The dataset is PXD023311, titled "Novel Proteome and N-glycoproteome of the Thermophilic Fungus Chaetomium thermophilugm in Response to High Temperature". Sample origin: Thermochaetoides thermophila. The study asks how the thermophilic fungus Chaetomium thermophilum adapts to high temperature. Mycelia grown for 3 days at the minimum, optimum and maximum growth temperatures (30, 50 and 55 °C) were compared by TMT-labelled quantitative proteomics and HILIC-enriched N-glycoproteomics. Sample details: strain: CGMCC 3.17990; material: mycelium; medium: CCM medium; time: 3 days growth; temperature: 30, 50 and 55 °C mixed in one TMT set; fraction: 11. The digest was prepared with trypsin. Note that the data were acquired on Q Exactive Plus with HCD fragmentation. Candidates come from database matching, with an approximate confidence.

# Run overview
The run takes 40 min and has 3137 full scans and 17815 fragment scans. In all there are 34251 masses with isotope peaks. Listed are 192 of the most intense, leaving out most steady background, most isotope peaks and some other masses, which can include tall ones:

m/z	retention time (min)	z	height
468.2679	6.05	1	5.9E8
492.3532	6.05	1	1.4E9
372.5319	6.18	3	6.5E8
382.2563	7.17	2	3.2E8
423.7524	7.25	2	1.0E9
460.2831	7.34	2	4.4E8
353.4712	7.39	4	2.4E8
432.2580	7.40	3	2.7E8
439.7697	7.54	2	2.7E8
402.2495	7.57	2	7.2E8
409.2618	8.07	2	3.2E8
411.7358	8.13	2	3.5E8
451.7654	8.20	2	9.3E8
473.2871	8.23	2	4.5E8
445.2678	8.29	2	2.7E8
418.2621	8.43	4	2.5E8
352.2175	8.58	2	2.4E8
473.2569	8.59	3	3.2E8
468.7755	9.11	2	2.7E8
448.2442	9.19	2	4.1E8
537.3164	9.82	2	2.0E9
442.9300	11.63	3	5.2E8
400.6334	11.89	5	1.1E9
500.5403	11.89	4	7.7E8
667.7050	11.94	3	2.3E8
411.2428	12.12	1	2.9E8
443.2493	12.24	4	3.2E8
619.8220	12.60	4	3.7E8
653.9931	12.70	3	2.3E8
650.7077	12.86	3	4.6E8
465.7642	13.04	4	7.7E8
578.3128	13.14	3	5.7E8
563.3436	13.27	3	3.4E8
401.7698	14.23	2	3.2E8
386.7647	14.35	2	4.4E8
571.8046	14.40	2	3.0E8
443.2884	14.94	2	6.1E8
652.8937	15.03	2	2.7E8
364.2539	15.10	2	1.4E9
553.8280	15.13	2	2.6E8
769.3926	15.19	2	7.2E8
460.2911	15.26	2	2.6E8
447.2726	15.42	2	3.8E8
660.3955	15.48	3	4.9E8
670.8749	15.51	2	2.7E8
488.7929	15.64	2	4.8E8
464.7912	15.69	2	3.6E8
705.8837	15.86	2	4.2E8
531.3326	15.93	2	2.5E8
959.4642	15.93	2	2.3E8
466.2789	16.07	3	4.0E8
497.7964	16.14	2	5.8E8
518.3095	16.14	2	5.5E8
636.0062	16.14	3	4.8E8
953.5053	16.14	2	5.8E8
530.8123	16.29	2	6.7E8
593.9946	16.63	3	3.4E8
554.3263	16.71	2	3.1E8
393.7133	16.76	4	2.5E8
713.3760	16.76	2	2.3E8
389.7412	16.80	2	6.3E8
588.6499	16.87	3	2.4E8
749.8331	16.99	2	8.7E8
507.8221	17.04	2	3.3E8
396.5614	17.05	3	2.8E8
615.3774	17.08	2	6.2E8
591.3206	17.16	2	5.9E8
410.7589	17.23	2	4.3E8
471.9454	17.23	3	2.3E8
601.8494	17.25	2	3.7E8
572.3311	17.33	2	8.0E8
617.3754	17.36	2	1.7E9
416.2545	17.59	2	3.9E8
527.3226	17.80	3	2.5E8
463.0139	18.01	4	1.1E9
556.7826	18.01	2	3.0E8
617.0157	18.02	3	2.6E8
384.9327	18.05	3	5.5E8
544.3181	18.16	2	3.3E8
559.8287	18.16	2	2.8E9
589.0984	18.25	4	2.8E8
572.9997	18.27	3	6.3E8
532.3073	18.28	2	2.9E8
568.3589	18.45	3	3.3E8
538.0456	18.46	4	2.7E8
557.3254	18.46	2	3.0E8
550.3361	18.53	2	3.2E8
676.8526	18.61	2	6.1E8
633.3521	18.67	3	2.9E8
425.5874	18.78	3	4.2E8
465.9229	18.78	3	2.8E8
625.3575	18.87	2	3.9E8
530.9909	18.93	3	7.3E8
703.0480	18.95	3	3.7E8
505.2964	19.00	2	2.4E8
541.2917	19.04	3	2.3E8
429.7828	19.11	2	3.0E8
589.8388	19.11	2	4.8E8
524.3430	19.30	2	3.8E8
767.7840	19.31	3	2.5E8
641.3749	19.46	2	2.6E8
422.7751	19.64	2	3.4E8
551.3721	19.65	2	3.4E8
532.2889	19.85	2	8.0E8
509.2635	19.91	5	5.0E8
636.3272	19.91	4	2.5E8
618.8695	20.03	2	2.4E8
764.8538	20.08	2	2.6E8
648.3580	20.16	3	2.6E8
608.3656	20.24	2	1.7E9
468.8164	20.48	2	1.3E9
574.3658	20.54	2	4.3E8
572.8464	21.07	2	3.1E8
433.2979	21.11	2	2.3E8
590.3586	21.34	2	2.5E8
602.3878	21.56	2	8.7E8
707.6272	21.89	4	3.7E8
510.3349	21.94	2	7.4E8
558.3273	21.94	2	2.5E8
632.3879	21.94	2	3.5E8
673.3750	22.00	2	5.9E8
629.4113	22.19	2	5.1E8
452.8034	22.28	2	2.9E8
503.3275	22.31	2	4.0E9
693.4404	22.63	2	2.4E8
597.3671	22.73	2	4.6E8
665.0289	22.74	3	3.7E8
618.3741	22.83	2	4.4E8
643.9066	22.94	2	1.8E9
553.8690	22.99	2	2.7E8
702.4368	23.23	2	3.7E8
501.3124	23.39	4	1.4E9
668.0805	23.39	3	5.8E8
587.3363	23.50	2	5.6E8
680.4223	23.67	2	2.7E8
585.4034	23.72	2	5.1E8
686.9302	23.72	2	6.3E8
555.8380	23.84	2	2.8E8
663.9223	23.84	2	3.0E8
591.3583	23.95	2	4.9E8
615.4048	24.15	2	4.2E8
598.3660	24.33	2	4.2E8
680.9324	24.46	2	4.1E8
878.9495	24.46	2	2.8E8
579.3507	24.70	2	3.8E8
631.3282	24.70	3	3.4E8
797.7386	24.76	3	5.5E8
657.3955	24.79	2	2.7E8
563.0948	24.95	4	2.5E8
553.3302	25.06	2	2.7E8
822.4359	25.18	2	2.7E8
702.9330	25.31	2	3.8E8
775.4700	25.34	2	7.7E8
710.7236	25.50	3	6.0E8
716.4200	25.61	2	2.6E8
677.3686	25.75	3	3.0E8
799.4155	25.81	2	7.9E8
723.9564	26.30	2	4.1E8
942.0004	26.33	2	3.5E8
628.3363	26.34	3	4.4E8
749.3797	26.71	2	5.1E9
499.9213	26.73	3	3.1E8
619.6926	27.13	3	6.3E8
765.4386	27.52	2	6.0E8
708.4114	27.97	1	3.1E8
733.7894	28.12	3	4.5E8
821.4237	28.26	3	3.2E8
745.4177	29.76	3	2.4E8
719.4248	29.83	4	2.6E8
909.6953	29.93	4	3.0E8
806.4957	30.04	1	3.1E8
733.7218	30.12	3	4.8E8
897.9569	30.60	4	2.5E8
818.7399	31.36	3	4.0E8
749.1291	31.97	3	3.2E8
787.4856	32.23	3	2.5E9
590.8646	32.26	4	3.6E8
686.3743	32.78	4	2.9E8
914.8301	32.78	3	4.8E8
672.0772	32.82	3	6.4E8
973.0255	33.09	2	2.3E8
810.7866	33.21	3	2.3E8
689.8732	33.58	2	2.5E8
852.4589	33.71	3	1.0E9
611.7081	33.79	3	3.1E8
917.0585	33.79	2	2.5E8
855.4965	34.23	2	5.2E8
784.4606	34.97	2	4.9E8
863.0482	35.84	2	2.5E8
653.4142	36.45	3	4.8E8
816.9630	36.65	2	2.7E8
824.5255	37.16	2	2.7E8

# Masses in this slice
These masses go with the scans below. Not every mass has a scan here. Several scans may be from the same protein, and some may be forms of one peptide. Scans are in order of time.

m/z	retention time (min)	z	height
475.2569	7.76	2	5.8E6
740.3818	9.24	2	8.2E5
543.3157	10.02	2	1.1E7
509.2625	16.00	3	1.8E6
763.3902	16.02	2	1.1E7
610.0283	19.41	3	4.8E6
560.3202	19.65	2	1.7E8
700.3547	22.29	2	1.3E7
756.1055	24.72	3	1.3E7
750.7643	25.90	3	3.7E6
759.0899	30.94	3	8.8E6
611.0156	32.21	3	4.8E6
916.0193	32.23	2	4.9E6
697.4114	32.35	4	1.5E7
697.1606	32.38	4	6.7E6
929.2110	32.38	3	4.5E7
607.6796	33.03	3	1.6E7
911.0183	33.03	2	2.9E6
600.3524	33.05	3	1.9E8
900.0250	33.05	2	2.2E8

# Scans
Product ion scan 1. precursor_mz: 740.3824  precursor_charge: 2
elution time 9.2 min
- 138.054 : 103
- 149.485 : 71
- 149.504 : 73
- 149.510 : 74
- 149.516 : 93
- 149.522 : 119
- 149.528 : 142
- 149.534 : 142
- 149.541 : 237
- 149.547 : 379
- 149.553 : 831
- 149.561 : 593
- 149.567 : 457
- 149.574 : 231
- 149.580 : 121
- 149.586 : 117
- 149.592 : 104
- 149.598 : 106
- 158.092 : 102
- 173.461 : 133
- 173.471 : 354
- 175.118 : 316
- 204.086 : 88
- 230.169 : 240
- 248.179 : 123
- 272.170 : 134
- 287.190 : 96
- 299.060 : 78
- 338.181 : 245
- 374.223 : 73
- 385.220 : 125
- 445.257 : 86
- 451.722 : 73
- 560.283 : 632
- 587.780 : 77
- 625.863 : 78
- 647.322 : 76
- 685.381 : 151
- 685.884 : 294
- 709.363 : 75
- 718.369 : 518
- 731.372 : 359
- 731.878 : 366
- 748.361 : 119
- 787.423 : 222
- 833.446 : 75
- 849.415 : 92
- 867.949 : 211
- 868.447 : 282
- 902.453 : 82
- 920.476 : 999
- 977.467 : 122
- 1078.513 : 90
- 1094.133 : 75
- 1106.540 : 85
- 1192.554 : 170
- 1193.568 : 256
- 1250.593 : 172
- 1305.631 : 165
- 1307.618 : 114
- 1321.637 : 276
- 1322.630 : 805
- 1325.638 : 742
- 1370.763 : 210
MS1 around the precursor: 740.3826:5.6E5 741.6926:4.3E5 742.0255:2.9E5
Possible identities:
1. [TMT6plex]-GSADSTTAGTGGLR	near certain
Protein: SH3 domain-containing protein (CTHT_0060360, G0SF06, Chaetomium thermophilum)
Identified fragments: y1 = 175.118, y9 = 833.446, y10 = 920.476, y12 = 1106.540, y13 = 1193.568, b1 = 287.190, b2 = 374.223, b3 = 445.257, b4 = 560.283, b5 = 647.322, b6 = 748.361, b7 = 849.415, b9 = 977.467, b10 = 1078.513, b12 = 1192.554, b13 = 1305.631, y1-NH3 = 158.092, y4-NH3 = 385.220, p-H2O 2+ = 731.372, p-NH3 2+ = 731.878, cleaved tag = 230.169

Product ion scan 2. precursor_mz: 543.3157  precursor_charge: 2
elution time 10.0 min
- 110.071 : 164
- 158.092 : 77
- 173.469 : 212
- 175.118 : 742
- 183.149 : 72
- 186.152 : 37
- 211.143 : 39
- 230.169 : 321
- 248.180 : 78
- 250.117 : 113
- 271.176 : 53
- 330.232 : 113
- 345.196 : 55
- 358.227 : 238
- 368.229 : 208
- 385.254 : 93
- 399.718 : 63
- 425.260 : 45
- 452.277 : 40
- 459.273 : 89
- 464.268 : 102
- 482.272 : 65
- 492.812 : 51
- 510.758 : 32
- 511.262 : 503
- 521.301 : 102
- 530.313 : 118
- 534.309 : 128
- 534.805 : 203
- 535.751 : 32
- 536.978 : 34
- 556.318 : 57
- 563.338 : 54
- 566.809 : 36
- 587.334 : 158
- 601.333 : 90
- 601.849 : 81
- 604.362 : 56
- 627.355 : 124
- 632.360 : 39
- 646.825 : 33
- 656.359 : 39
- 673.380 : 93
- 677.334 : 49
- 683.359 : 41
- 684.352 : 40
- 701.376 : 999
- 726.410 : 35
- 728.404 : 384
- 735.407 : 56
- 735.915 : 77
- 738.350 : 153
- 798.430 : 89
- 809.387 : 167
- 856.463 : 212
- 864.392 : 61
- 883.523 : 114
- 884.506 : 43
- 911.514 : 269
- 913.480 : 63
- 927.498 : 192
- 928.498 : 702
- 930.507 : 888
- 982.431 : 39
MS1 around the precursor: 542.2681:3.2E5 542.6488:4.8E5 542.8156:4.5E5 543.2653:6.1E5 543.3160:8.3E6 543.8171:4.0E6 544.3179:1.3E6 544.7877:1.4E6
Possible identities:
1. [TMT6plex]-QTAGNPLR	near certain
Protein: Spermatogenesis-associated protein 20-like TRX domain-containing protein (CTHT_0010970, G0S0R5, Chaetomium thermophilum)
Identified fragments: y1 = 175.118, y3 = 385.254, y5 = 556.318, y6 = 627.355, y7 = 728.404, b1 = 358.227, b2 = 459.273, b3 = 530.313, b4 = 587.334, b5 = 701.376, b6 = 798.430, b7 = 911.514, y1-NH3 = 158.092, y2-NH3 = 271.176, y3-NH3 = 368.229, y4-NH3 = 482.272, b5-H2O = 683.359, b5-NH3 = 684.352, a1 = 330.232, a5 = 673.380, a7 = 883.523, p-H2O 2+ = 534.309, p-NH3 2+ = 534.805, int. PL-CO = 183.149, int. PL = 211.143, cleaved tag = 230.169

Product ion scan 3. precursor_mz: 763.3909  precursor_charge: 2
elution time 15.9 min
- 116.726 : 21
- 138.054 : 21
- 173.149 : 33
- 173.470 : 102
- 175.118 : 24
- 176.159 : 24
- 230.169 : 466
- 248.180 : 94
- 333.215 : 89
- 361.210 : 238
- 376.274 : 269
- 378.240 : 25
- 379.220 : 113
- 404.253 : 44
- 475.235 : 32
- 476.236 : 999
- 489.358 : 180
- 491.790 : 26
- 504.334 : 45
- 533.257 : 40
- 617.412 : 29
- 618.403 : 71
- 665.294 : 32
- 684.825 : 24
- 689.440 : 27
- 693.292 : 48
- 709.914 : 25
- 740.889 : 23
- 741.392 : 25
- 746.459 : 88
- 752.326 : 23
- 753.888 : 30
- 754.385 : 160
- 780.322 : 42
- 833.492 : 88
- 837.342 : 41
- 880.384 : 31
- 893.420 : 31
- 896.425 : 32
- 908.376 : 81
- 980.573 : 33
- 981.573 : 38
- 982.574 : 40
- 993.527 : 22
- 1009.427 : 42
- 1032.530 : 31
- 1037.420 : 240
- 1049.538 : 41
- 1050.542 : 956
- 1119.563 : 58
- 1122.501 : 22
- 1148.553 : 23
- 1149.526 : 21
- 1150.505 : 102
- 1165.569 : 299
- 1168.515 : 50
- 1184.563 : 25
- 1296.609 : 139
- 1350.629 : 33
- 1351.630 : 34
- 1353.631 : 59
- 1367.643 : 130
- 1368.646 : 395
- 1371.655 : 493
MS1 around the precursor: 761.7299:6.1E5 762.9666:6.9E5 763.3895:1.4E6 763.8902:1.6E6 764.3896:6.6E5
Possible identities:
1. [TMT6plex]-MN[Deamidated]GC[Carbamidomethyl]SGAELK[TMT6plex]	near certain
Protein: 26S proteasome regulatory subunit 8 homolog (CTHT_0007690, G0RYS1, Chaetomium thermophilum)
Identified fragments: y1 = 376.274, y2 = 489.358, y3 = 618.403, y4 = 689.440, y5 = 746.459, y6 = 833.492, y7 = 993.527, y8 = 1050.542, y9 = 1165.569, b1 = 361.210, b2 = 476.236, b3 = 533.257, b4 = 693.292, b5 = 780.322, b6 = 837.342, b7 = 908.376, b8 = 1037.420, b9 = 1150.505, y8-H2O = 1032.530, y9-NH3 = 1148.553, a1 = 333.215, a4 = 665.294, a5 = 752.326, a7 = 880.384, a8 = 1009.427, p-H2O 2+ = 754.385, cleaved tag = 230.169

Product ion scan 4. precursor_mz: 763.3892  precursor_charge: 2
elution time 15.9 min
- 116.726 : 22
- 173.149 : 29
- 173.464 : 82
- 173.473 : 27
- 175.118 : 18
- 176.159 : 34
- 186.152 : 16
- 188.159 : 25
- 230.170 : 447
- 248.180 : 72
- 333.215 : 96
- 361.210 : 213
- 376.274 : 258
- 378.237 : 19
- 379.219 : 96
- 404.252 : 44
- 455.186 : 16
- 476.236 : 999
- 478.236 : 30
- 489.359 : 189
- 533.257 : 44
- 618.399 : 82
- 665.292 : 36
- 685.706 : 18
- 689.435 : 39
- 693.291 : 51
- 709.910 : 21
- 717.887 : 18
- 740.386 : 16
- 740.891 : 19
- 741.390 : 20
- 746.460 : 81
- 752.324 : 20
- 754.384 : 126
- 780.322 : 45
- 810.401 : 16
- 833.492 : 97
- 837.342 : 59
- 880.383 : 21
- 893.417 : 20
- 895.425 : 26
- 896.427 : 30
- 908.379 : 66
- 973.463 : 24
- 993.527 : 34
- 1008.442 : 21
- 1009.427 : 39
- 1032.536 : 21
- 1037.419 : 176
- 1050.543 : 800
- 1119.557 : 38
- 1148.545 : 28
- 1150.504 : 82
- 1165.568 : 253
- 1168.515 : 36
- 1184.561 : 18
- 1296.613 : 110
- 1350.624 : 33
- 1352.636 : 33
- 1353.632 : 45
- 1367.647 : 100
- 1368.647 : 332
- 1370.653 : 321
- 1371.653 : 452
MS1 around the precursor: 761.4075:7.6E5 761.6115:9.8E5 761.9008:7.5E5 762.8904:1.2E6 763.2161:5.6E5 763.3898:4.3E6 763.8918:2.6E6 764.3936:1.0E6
The same precursor as scan 3 and at about the same time. The peaks in common include that scan's y2, y3, y4, y5, y6, y7, y8 and y9.
Possible identities:
1. [TMT6plex]-MN[Deamidated]GC[Carbamidomethyl]SGAELK[TMT6plex]	near certain
Protein: 26S proteasome regulatory subunit 8 homolog (CTHT_0007690, G0RYS1, Chaetomium thermophilum)
Identified fragments: y1 = 376.274, y2 = 489.359, y3 = 618.399, y4 = 689.435, y5 = 746.460, y6 = 833.492, y7 = 993.527, y8 = 1050.543, y9 = 1165.568, b1 = 361.210, b2 = 476.236, b3 = 533.257, b4 = 693.291, b5 = 780.322, b6 = 837.342, b7 = 908.379, b8 = 1037.419, b9 = 1150.504, y8-H2O = 1032.536, y9-NH3 = 1148.545, a1 = 333.215, a4 = 665.292, a5 = 752.324, a7 = 880.383, a8 = 1009.427, p-H2O 2+ = 754.384, cleaved tag = 230.170

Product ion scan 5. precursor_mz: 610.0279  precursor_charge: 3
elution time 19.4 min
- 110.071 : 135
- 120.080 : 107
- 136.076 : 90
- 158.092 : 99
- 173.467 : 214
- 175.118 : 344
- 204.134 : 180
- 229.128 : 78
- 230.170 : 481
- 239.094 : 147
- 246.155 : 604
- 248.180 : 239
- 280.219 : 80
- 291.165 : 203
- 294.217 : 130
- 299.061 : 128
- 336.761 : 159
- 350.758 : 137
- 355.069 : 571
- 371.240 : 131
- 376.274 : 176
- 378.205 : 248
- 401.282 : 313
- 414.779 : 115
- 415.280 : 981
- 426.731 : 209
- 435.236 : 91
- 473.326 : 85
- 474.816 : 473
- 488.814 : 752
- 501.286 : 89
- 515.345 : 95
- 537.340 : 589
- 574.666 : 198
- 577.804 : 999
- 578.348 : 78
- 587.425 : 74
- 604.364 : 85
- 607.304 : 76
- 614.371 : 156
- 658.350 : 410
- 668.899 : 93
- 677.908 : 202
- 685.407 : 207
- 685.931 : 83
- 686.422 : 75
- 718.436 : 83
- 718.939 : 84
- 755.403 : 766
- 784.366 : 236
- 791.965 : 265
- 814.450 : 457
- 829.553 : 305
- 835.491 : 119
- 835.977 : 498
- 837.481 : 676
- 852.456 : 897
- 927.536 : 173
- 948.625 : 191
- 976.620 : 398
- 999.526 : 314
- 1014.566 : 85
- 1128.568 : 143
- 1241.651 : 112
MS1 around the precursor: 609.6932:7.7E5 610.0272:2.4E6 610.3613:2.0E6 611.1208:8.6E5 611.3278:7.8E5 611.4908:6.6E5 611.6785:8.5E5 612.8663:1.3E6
Possible identities:
1. [TMT6plex]-K[TMT6plex]IEFPPPSVEAR	near certain
Protein: 26S proteasome regulatory subunit 8 homolog (CTHT_0007690, G0RYS1, Chaetomium thermophilum)
Identified fragments: y1 = 175.118, y2 = 246.155, y6 = 658.350, y7 = 755.403, y7 2+ = 378.205, y8 = 852.456, y8 2+ = 426.731, y9 = 999.526, y10 = 1128.568, y11 = 1241.651, b1 = 587.425, b1 2+ = 294.217, b2 2+ = 350.758, b3 = 829.553, b3 2+ = 415.280, b4 = 976.620, b4 2+ = 488.814, b5 2+ = 537.340, b8 2+ = 677.908, b10 2+ = 791.965, y1-NH3 = 158.092, y2-NH3 = 229.128, b8-H2O 2+ = 668.899, b9-H2O 2+ = 718.436, a4 = 948.625, int. PPPSVE = 607.304, imm F = 120.080, cleaved tag = 230.170, b9-H2O 2+ iso1 = 718.939

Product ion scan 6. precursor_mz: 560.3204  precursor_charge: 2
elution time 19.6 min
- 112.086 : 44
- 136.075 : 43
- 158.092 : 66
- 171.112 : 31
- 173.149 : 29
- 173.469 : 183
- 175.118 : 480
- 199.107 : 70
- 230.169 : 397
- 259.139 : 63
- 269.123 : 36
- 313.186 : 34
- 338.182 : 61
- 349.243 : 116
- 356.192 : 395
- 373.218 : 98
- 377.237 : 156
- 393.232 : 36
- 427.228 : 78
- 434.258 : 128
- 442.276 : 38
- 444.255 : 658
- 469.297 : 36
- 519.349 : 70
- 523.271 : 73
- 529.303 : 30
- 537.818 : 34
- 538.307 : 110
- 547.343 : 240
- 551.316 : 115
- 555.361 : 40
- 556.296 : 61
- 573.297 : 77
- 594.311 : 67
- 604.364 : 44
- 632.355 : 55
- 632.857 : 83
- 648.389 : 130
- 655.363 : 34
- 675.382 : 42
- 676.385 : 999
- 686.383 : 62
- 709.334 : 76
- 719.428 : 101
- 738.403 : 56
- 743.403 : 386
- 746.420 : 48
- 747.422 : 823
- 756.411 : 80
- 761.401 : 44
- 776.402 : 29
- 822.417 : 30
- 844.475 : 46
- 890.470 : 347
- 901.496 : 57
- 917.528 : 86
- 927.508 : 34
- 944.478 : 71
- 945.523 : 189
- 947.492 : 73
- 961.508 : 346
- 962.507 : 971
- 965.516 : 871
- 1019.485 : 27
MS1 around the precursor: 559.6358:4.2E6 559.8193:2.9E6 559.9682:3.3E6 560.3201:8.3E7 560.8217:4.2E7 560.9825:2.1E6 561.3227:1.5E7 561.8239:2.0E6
Possible identities:
1. [TMT6plex]-FGLEAPTR	near certain
Protein: Rab GDP dissociation inhibitor (CTHT_0029670, G0S8F2, Chaetomium thermophilum)
Identified fragments: y1 = 175.118, y3 = 373.218, y4 = 444.255, y5 = 573.297, y6 = 686.383, y7 = 743.403, b1 = 377.237, b2 = 434.258, b3 = 547.343, b4 = 676.385, b5 = 747.422, b6 = 844.475, b7 = 945.523, y1-NH3 = 158.092, y2-NH3 = 259.139, y3-NH3 = 356.192, y4-NH3 = 427.228, b7-H2O = 927.508, a1 = 349.243, a3 = 519.349, a4 = 648.389, a5 = 719.428, a7 = 917.528, p-H2O 2+ = 551.316, int. GL = 171.112, int. PT = 199.107, imm R-NH3 = 112.086, cleaved tag = 230.169

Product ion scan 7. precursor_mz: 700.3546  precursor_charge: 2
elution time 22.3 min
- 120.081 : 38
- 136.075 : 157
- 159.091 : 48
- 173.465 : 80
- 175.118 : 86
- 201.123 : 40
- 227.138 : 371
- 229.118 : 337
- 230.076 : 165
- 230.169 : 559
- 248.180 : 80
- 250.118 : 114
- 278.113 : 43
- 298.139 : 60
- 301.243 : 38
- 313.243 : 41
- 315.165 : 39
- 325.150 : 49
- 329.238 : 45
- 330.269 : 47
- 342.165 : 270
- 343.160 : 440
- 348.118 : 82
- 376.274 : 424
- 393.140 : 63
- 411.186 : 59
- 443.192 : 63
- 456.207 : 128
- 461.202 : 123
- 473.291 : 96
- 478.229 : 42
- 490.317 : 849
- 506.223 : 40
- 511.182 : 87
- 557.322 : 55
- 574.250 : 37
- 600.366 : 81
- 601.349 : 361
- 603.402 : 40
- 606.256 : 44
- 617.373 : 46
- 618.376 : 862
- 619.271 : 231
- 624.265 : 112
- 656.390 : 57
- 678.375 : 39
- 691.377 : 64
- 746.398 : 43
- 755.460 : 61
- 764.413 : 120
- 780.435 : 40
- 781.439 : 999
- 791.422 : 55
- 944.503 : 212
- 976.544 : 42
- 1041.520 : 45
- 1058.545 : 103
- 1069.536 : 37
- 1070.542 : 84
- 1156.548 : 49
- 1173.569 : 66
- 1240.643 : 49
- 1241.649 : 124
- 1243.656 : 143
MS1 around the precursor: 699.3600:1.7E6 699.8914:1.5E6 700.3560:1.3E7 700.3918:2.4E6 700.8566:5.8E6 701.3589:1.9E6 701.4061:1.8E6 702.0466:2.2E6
Possible identities:
1. [Acetyl]-ALDNYYQNK[TMT6plex]	near certain
Protein: 26S proteasome regulatory subunit 8 homolog (CTHT_0007690, G0RYS1, Chaetomium thermophilum)
Identified fragments: y1 = 376.274, y2 = 490.317, y3 = 618.376, y4 = 781.439, y5 = 944.503, y6 = 1058.545, y7 = 1173.569, b2 = 227.138, b3 = 342.165, b4 = 456.207, b5 = 619.271, y2-NH3 = 473.291, y3-H2O = 600.366, y3-NH3 = 601.349, y4-NH3 = 764.413, y6-NH3 = 1041.520, y7-NH3 = 1156.548, int. LD-CO = 201.123, int. LD = 229.118, int. DN = 230.076, int. NY-CO = 250.118, int. NY = 278.113, int. LDN = 343.160, int. DNY = 393.140, int. LDNY = 506.223, imm Y = 136.075, cleaved tag = 230.169

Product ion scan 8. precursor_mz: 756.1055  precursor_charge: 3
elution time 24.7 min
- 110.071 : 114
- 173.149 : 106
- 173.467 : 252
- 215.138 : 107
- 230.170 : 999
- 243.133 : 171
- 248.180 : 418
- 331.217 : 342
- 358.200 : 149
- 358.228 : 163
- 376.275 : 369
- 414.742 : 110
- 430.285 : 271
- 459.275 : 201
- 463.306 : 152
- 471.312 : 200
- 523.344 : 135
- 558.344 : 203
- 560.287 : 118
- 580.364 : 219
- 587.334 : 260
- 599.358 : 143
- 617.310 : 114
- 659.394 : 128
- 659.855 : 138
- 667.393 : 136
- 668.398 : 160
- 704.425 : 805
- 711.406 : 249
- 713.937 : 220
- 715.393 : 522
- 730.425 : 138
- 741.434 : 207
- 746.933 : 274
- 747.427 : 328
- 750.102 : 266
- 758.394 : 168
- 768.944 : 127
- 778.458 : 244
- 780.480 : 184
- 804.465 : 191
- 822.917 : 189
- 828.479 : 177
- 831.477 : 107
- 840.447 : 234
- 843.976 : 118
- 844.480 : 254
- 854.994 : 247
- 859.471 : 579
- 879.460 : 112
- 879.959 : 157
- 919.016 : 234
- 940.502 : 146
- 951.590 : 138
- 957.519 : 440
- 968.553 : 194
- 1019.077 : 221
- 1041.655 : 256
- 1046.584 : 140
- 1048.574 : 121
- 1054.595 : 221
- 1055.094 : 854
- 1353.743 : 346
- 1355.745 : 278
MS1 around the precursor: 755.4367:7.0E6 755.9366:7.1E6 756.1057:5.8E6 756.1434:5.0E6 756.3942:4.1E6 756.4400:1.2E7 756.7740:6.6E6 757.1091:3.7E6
Possible identities:
1. [TMT6plex]-TVQTAEPLK[TMT6plex]EMGFK[TMT6plex]	near certain
Protein: 6-phosphofructo-2-kinase/fructose-2, 6-bisphosphatase-like protein (CTHT_0028610, G0S7S1, Chaetomium thermophilum)
Identified fragments: y1 = 376.275, y2 = 523.344, y3 = 580.364, y4 = 711.406, y5 = 840.447, y6 2+ = 599.358, y8 2+ = 704.425, y9 2+ = 768.944, y10 2+ = 804.465, y11 2+ = 854.994, y12 2+ = 919.016, y13 2+ = 968.553, b1 = 331.217, b2 = 430.285, b3 = 558.344, b4 = 659.394, b5 = 730.425, b6 = 859.471, b9 2+ = 713.937, b10 2+ = 778.458, b11 2+ = 843.976, a6 = 831.477, p-H2O 3+ = 750.102, int. PLK[TMT6plex]EM = 828.479, cleaved tag = 230.170
Probably mixed in: [TMT6plex]-SNEGILGFSK[TMT6plex] [z=2] - y2 = 463.306, b3 = 560.287, b4 = 617.310, y4 = 667.393, y5 = 780.480

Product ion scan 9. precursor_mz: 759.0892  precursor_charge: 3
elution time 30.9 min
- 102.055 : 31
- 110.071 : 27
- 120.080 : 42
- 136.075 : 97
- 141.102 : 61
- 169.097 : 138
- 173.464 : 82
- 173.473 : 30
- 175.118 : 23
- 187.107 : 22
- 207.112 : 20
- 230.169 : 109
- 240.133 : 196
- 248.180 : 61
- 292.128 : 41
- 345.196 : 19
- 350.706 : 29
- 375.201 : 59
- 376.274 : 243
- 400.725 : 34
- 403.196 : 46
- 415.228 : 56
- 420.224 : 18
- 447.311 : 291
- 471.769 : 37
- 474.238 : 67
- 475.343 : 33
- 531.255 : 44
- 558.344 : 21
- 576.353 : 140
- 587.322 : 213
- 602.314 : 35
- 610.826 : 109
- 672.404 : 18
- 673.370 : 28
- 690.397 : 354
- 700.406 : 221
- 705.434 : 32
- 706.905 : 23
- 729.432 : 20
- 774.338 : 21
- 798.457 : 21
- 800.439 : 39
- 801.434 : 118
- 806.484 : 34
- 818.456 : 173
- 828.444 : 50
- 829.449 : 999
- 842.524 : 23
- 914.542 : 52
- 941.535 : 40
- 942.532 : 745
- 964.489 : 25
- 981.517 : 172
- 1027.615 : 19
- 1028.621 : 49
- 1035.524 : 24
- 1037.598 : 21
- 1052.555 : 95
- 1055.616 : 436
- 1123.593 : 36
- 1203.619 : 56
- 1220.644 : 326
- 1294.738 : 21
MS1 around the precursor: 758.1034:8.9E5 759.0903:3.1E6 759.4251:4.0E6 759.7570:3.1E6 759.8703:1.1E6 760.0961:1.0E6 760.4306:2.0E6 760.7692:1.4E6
Possible identities:
1. [TMT6plex]-DEIIEIIPAAYQNEAK[TMT6plex]	near certain
Protein: 6-phosphofructo-2-kinase/fructose-2, 6-bisphosphatase-like protein (CTHT_0028610, G0S7S1, Chaetomium thermophilum)
Identified fragments: y1 = 376.274, y2 = 447.311, y3 = 576.353, y4 = 690.397, y5 = 818.456, y6 = 981.517, y7 = 1052.555, y8 = 1123.593, y9 = 1220.644, y9 2+ = 610.826, b1 = 345.196, b2 = 474.238, b3 = 587.322, b4 = 700.406, b5 = 829.449, b6 = 942.532, b7 = 1055.616, b10 = 1294.738, y3-H2O = 558.344, y4-NH3 = 673.370, y5-H2O = 800.439, y5-NH3 = 801.434, y5-H2O 2+ = 400.725, y6-NH3 = 964.489, y7-NH3 = 1035.524, y9-NH3 = 1203.619, y9-NH3 2+ = 602.314, b7-H2O = 1037.598, a6 = 914.542, a7 = 1027.615, int. PA-CO = 141.102, int. PA = 169.097, int. PAA = 240.133, int. YQ = 292.128, int. PAAY = 403.196, int. PAAYQ = 531.255, imm E = 102.055, imm Y = 136.075, cleaved tag = 230.169

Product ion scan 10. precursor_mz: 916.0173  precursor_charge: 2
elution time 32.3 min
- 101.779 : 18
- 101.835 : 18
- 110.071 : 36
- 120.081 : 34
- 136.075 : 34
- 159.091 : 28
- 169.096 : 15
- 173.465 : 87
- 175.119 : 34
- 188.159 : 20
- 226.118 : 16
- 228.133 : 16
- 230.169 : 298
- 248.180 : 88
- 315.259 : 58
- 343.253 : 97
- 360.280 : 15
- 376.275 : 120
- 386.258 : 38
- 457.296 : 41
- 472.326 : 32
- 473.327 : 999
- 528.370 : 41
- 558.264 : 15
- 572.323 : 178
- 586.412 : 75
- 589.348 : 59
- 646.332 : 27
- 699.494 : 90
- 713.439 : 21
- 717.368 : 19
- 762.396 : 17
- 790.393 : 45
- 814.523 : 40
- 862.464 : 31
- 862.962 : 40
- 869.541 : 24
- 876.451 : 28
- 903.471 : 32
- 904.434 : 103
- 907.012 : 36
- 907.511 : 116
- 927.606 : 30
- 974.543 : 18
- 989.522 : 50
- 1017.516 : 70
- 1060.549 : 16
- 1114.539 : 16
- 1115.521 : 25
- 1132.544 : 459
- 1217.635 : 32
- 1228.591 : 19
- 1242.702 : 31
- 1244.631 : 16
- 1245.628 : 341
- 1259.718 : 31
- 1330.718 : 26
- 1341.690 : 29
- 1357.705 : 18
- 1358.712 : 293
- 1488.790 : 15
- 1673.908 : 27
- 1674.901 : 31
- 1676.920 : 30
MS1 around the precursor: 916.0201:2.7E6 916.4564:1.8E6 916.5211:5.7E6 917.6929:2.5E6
Possible identities:
1. [TMT6plex]-LNDW[Dioxidation]NIDLIPK[TMT6plex]	very likely
Protein: Rab GDP dissociation inhibitor (CTHT_0029670, G0S8F2, Chaetomium thermophilum)
Identified fragments: y1 = 376.275, y2 = 473.327, y3 = 586.412, y4 = 699.494, y5 = 814.523, y6 = 927.606, y8 = 1259.718, y10 = 1488.790, b1 = 343.253, b2 = 457.296, b3 = 572.323, b4 = 790.393, b5 = 904.434, b6 = 1017.516, b7 = 1132.544, b8 = 1245.628, b9 = 1358.712, y9-NH3 = 1357.705, b7-H2O = 1114.539, b7-NH3 = 1115.521, b8-NH3 = 1228.591, b9-NH3 = 1341.690, a1 = 315.259, a4 = 762.396, a6 = 989.522, a8 = 1217.635, a9 = 1330.718, p-H2O 2+ = 907.012, p-NH3 2+ = 907.511, int. NI = 228.133, imm W = 159.091, cleaved tag = 230.169

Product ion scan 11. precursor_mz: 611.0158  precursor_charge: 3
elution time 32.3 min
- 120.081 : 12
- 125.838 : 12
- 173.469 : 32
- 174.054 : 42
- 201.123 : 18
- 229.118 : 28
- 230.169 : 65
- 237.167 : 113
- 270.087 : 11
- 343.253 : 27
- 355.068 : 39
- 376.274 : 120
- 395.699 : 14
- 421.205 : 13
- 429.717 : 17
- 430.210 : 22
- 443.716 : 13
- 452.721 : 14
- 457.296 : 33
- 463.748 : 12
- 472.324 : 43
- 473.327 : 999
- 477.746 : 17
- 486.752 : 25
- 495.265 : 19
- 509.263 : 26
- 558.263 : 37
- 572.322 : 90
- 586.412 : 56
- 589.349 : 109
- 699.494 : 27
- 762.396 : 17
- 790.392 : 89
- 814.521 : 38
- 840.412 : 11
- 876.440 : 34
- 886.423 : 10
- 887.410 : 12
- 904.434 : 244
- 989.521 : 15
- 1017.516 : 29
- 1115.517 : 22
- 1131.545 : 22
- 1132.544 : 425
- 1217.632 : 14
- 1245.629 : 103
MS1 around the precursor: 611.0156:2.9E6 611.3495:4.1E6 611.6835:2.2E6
Same neutral mass as scan 10, at another charge and at about the same time. The peaks in common include scan 10's b6, b7, b8, y1, y2, y3, y4 and y5.
Possible identities:
1. [TMT6plex]-LNDW[Dioxidation]NIDLIPK[TMT6plex]	very likely
Protein: Rab GDP dissociation inhibitor (CTHT_0029670, G0S8F2, Chaetomium thermophilum)
Identified fragments: y1 = 376.274, y2 = 473.327, y2 2+ = 237.167, y3 = 586.412, y4 = 699.494, y5 = 814.521, b1 = 343.253, b2 = 457.296, b3 = 572.322, b4 = 790.392, b5 = 904.434, b6 = 1017.516, b7 = 1132.544, b8 = 1245.629, b5-H2O = 886.423, b5-NH3 = 887.410, b7-NH3 = 1115.517, a4 = 762.396, a5 = 876.440, a6 = 989.521, a8 = 1217.632, int. ID-CO = 201.123, int. ID = 229.118, cleaved tag = 230.169

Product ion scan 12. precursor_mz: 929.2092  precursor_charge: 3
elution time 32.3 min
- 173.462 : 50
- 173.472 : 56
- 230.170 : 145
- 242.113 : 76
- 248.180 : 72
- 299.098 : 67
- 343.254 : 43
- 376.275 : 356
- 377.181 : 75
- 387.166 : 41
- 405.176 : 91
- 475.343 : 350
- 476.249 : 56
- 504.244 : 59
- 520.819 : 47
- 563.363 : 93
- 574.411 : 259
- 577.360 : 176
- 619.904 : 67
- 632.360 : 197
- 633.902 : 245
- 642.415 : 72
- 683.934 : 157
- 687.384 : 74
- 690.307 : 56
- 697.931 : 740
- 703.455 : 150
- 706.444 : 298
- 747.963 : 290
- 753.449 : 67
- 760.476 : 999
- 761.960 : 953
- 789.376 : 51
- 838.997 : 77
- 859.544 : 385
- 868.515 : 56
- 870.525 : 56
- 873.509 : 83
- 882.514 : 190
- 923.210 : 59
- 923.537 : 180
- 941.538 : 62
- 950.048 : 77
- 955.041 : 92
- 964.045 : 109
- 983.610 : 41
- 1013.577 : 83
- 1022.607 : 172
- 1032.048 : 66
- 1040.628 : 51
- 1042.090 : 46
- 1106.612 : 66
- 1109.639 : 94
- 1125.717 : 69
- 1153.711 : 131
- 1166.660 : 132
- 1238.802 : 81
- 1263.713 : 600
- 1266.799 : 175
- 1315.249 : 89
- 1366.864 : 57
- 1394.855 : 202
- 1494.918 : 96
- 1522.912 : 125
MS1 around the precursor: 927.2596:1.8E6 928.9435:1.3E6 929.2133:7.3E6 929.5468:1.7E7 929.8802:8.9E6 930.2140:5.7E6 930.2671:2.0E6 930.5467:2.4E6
Possible identities:
1. [TMT6plex]-LLREELGLLQQPGSYVGEVVK[TMT6plex]	near certain
Protein: 26S proteasome regulatory subunit 8 homolog (CTHT_0007690, G0RYS1, Chaetomium thermophilum)
Identified fragments: y1 = 376.275, y2 = 475.343, y3 = 574.411, y4 = 703.455, y5 = 760.476, y6 = 859.544, y7 = 1022.607, y8 = 1109.639, y9 = 1166.660, y10 = 1263.713, y10 2+ = 632.360, y14 2+ = 873.509, b1 = 343.254, b5 = 870.525, b6 = 983.610, b7 = 1040.628, b7 2+ = 520.819, b8 = 1153.711, b8 2+ = 577.360, b9 = 1266.799, b9 2+ = 633.902, b10 = 1394.855, b10 2+ = 697.931, b11 = 1522.912, b11 2+ = 761.960, b13 2+ = 838.997, b14 2+ = 882.514, b15 2+ = 964.045, b16 2+ = 1013.577, b17 2+ = 1042.090, b18 2+ = 1106.612, y11-H2O 2+ = 687.384, y16-NH3 2+ = 950.048, b11-NH3 2+ = 753.449, b15-H2O 2+ = 955.041, a8 = 1125.717, a9 = 1238.802, a10 = 1366.864, a11 = 1494.918, p-H2O 3+ = 923.210, p-NH3 3+ = 923.537, int. PGS = 242.113, int. PGSY = 405.176, int. PGSYV = 504.244, cleaved tag = 230.170

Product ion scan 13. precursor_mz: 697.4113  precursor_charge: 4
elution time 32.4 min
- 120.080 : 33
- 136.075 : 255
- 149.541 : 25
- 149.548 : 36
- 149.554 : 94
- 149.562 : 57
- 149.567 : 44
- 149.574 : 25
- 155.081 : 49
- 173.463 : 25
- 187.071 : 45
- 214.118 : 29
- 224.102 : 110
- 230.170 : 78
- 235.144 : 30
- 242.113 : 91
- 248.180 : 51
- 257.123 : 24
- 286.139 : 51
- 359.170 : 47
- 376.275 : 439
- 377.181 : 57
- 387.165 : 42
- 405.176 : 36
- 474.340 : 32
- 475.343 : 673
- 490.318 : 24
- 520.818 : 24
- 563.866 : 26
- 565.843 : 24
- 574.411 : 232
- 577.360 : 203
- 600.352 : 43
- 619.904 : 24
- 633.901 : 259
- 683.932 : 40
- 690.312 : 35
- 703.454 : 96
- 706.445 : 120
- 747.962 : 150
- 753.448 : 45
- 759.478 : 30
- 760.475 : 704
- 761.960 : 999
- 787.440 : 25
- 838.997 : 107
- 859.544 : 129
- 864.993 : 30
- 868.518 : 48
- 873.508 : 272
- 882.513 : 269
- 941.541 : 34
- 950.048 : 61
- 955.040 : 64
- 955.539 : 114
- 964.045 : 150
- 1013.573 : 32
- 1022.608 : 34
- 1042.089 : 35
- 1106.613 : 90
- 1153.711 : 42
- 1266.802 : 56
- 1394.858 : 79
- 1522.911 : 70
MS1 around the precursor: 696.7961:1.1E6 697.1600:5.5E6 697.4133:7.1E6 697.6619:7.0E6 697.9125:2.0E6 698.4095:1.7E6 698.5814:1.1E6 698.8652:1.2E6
Possible identities:
1. [TMT6plex]-LLREELGLLQQPGSYVGEVVK[TMT6plex] isolated at M+1	near certain
Protein: 26S proteasome regulatory subunit 8 homolog (CTHT_0007690, G0RYS1, Chaetomium thermophilum)
Identified fragments: y1 = 376.275, y2 = 475.343, y3 = 574.411, y4 = 703.454, y5 = 760.475, y6 = 859.544, y7 = 1022.608, y14 2+ = 873.508, b7 2+ = 520.818, b8 = 1153.711, b8 2+ = 577.360, b9 = 1266.802, b9 2+ = 633.901, b10 = 1394.858, b11 = 1522.911, b11 2+ = 761.960, b13 2+ = 838.997, b14 2+ = 882.513, b15 2+ = 964.045, b16 2+ = 1013.573, b17 2+ = 1042.089, b18 2+ = 1106.613, y14-NH3 2+ = 864.993, y16-NH3 2+ = 950.048, b11-NH3 2+ = 753.448, b15-H2O 2+ = 955.040, b15-NH3 2+ = 955.539, int. PG = 155.081, int. GE = 187.071, int. PGS-H2O = 224.102, int. PGS = 242.113, int. QQ = 257.123, int. VGE = 286.139, int. PGSY = 405.176, imm Y = 136.075, cleaved tag = 230.170

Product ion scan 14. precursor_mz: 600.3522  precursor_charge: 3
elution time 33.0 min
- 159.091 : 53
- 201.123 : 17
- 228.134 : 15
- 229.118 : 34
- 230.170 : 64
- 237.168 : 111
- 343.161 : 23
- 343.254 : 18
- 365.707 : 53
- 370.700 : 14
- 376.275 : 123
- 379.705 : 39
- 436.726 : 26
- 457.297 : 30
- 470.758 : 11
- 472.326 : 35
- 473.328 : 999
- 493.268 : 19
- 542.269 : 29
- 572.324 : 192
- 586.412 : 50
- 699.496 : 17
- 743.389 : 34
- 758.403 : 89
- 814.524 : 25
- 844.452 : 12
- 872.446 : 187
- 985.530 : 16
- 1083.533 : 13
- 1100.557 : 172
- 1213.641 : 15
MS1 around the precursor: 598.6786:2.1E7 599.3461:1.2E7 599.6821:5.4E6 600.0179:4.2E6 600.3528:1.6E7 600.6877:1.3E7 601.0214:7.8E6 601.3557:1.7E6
Relative to scan 10, the neutral mass is about 31.99 Da lighter. Recurring here: scan 10's b1, b2, b3, y1, y2, y3, y4 and y5. Moved by the same mass: that scan's b4 to 758.403, b5 to 872.446, b6 to 985.530, b7 to 1100.557, b8 to 1213.641.
Possible identities:
1. [TMT6plex]-LNDWNIDLIPK[TMT6plex]	near certain
Protein: Rab GDP dissociation inhibitor (CTHT_0029670, G0S8F2, Chaetomium thermophilum)
Identified fragments: y1 = 376.275, y2 = 473.328, y2 2+ = 237.168, y3 = 586.412, y4 = 699.496, y5 = 814.524, b1 = 343.254, b2 = 457.297, b3 = 572.324, b4 = 758.403, b5 = 872.446, b6 = 985.530, b7 = 1100.557, b8 = 1213.641, b7-NH3 = 1083.533, a5 = 844.452, int. ID-CO = 201.123, int. NI = 228.134, int. ID = 229.118, int. NID = 343.161, imm W = 159.091, cleaved tag = 230.170

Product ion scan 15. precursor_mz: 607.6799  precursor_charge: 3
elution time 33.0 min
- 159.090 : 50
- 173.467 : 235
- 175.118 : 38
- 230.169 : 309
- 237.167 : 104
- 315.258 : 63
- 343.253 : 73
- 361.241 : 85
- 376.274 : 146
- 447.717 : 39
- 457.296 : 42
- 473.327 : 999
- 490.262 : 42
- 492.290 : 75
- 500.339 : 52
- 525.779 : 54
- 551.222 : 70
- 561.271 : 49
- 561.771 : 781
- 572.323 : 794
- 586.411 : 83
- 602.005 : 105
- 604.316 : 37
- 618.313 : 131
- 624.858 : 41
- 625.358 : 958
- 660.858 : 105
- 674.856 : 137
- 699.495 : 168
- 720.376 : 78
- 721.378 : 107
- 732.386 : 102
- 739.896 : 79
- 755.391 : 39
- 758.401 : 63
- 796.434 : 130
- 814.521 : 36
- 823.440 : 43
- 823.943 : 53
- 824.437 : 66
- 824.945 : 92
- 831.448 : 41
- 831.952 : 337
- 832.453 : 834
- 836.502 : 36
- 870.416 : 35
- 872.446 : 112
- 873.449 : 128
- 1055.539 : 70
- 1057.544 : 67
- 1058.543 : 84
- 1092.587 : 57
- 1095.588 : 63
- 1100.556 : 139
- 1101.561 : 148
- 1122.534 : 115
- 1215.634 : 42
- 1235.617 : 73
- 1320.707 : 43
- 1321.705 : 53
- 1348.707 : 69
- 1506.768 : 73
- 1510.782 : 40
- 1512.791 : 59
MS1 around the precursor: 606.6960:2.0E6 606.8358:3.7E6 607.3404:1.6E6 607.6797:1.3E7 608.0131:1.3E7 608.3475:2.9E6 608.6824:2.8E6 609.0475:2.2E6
Against scan 14, this peptide measures about 21.98 Da heavier. The peaks in common include scan 14's b3, b4, b5, y1, y2, y2 2+, y3 and y4. Shifted by that mass: scan 14's b7 to 1122.534, b8 to 1235.617, y5 to 836.502.
Possible identities:
1. [TMT6plex]-LNDWNIDLIPK[TMT6plex] with a sodium ion in place of a proton (+21.982 Da); the site is not settled	very likely
Protein: Rab GDP dissociation inhibitor (CTHT_0029670, G0S8F2, Chaetomium thermophilum)
Identified fragments: y1 = 376.274, y2 = 473.327, y2 2+ = 237.167, y3 = 586.411, y4 = 699.495, y5 = 836.502, y8 2+ = 625.358, y10 2+ = 739.896, b1 = 343.253, b2 = 457.296, b3 = 572.323, b4 = 758.401, b5 = 872.446, b7 = 1122.534, b8 = 1235.617, b9 = 1348.707, a1 = 315.258, a9 = 1320.707, p-NH3 3+ = 602.005, int. WNID[Cation:Na] = 551.222, imm W = 159.090, cleaved tag = 230.169, a9 iso1 = 1321.705

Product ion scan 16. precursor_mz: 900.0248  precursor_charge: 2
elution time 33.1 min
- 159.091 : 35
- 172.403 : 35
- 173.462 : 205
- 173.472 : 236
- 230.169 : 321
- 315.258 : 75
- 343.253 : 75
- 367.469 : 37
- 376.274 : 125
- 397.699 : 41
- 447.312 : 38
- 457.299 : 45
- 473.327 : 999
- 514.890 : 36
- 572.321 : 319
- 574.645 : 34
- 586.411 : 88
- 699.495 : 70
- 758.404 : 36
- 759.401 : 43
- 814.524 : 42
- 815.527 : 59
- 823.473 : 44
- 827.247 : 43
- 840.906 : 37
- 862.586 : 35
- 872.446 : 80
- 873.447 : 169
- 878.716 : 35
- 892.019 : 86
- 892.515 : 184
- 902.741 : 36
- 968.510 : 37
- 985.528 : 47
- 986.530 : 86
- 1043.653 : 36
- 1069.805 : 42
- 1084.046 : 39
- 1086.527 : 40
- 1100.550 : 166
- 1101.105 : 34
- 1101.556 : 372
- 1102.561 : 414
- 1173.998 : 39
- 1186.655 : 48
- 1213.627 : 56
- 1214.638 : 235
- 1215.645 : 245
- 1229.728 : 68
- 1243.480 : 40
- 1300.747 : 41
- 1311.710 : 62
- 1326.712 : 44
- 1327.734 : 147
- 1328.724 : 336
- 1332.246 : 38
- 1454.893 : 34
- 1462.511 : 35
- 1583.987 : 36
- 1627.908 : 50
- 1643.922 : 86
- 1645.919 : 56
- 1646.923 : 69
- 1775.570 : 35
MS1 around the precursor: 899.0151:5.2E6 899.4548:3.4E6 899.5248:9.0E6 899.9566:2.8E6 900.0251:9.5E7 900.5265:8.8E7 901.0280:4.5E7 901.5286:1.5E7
Same neutral mass as scan 14, in a different charge state and at about the same time. The peaks in common include scan 14's b6, b7, b8, y1, y2, y3, y4 and y5.
Possible identities:
1. [TMT6plex]-LNDWNIDLIPK[TMT6plex]	near certain
Protein: Rab GDP dissociation inhibitor (CTHT_0029670, G0S8F2, Chaetomium thermophilum)
Identified fragments: y1 = 376.274, y2 = 473.327, y3 = 586.411, y4 = 699.495, y5 = 814.524, b1 = 343.253, b2 = 457.299, b3 = 572.321, b4 = 758.404, b5 = 872.446, b6 = 985.528, b7 = 1100.550, b8 = 1213.627, b9 = 1326.712, b6-NH3 = 968.510, a1 = 315.258, imm W = 159.091, cleaved tag = 230.169

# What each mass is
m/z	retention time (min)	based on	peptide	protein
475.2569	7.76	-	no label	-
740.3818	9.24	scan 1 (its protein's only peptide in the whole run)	[TMT6plex]-GSADSTTAGTGGLR	SH3 domain-containing protein (G0SF06) (rests on one peptide)
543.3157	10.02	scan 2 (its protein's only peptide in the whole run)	[TMT6plex]-QTAGNPLR	Spermatogenesis-associated protein 20-like TRX domain-containing protein (G0S0R5) (rests on one peptide)
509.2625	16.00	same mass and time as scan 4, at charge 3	[TMT6plex]-MN[Deamidated]GC[Carbamidomethyl]SGAELK[TMT6plex]	26S proteasome regulatory subunit 8 homolog (G0RYS1)
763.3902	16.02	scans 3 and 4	[TMT6plex]-MN[Deamidated]GC[Carbamidomethyl]SGAELK[TMT6plex]	26S proteasome regulatory subunit 8 homolog (G0RYS1)
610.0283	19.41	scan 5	[TMT6plex]-K[TMT6plex]IEFPPPSVEAR	26S proteasome regulatory subunit 8 homolog (G0RYS1)
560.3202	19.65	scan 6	[TMT6plex]-FGLEAPTR	Rab GDP dissociation inhibitor (G0S8F2)
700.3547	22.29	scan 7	[Acetyl]-ALDNYYQNK[TMT6plex]	26S proteasome regulatory subunit 8 homolog (G0RYS1)
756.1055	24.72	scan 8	[TMT6plex]-TVQTAEPLK[TMT6plex]EMGFK[TMT6plex]	6-phosphofructo-2-kinase/fructose-2, 6-bisphosphatase-like protein (G0S7S1)
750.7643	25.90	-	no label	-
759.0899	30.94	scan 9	[TMT6plex]-DEIIEIIPAAYQNEAK[TMT6plex]	6-phosphofructo-2-kinase/fructose-2, 6-bisphosphatase-like protein (G0S7S1)
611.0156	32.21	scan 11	[TMT6plex]-LNDW[Dioxidation]NIDLIPK[TMT6plex]	Rab GDP dissociation inhibitor (G0S8F2)
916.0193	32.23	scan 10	[TMT6plex]-LNDW[Dioxidation]NIDLIPK[TMT6plex]	Rab GDP dissociation inhibitor (G0S8F2)
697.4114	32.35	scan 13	[TMT6plex]-LLREELGLLQQPGSYVGEVVK[TMT6plex] isolated at M+1	26S proteasome regulatory subunit 8 homolog (G0RYS1)
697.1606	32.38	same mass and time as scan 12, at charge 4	[TMT6plex]-LLREELGLLQQPGSYVGEVVK[TMT6plex]	26S proteasome regulatory subunit 8 homolog (G0RYS1)
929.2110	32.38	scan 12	[TMT6plex]-LLREELGLLQQPGSYVGEVVK[TMT6plex]	26S proteasome regulatory subunit 8 homolog (G0RYS1)
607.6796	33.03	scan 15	[TMT6plex]-LNDWNIDLIPK[TMT6plex] plus a sodium ion in place of a proton (+21.982 Da), site not determined	Rab GDP dissociation inhibitor (G0S8F2)
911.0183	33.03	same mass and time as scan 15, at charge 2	[TMT6plex]-LNDWNIDLIPK[TMT6plex] plus a sodium ion in place of a proton (+21.982 Da), site not determined	Rab GDP dissociation inhibitor (G0S8F2)
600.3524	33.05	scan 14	[TMT6plex]-LNDWNIDLIPK[TMT6plex]	Rab GDP dissociation inhibitor (G0S8F2)
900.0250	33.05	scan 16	[TMT6plex]-LNDWNIDLIPK[TMT6plex]	Rab GDP dissociation inhibitor (G0S8F2)

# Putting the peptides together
- Scans 3, 4, 5, 7, 12 and 13: 4 peptides of 26S proteasome regulatory subunit 8 homolog (CTHT_0007690, G0RYS1, Chaetomium thermophilum). These scans cover residues 2-10, 41-61, 297-308 and 334-343 of its 389 residues.
- Scans 6, 10, 11, 14, 15 and 16: 2 peptides of Rab GDP dissociation inhibitor (CTHT_0029670, G0S8F2, Chaetomium thermophilum). These scans cover residues 75-85 and 185-192 of its 465 residues.
- Scans 8 and 9: 2 peptides of 6-phosphofructo-2-kinase/fructose-2, 6-bisphosphatase-like protein (CTHT_0028610, G0S7S1, Chaetomium thermophilum). These scans cover residues 325-338 and 440-455 of its 534 residues.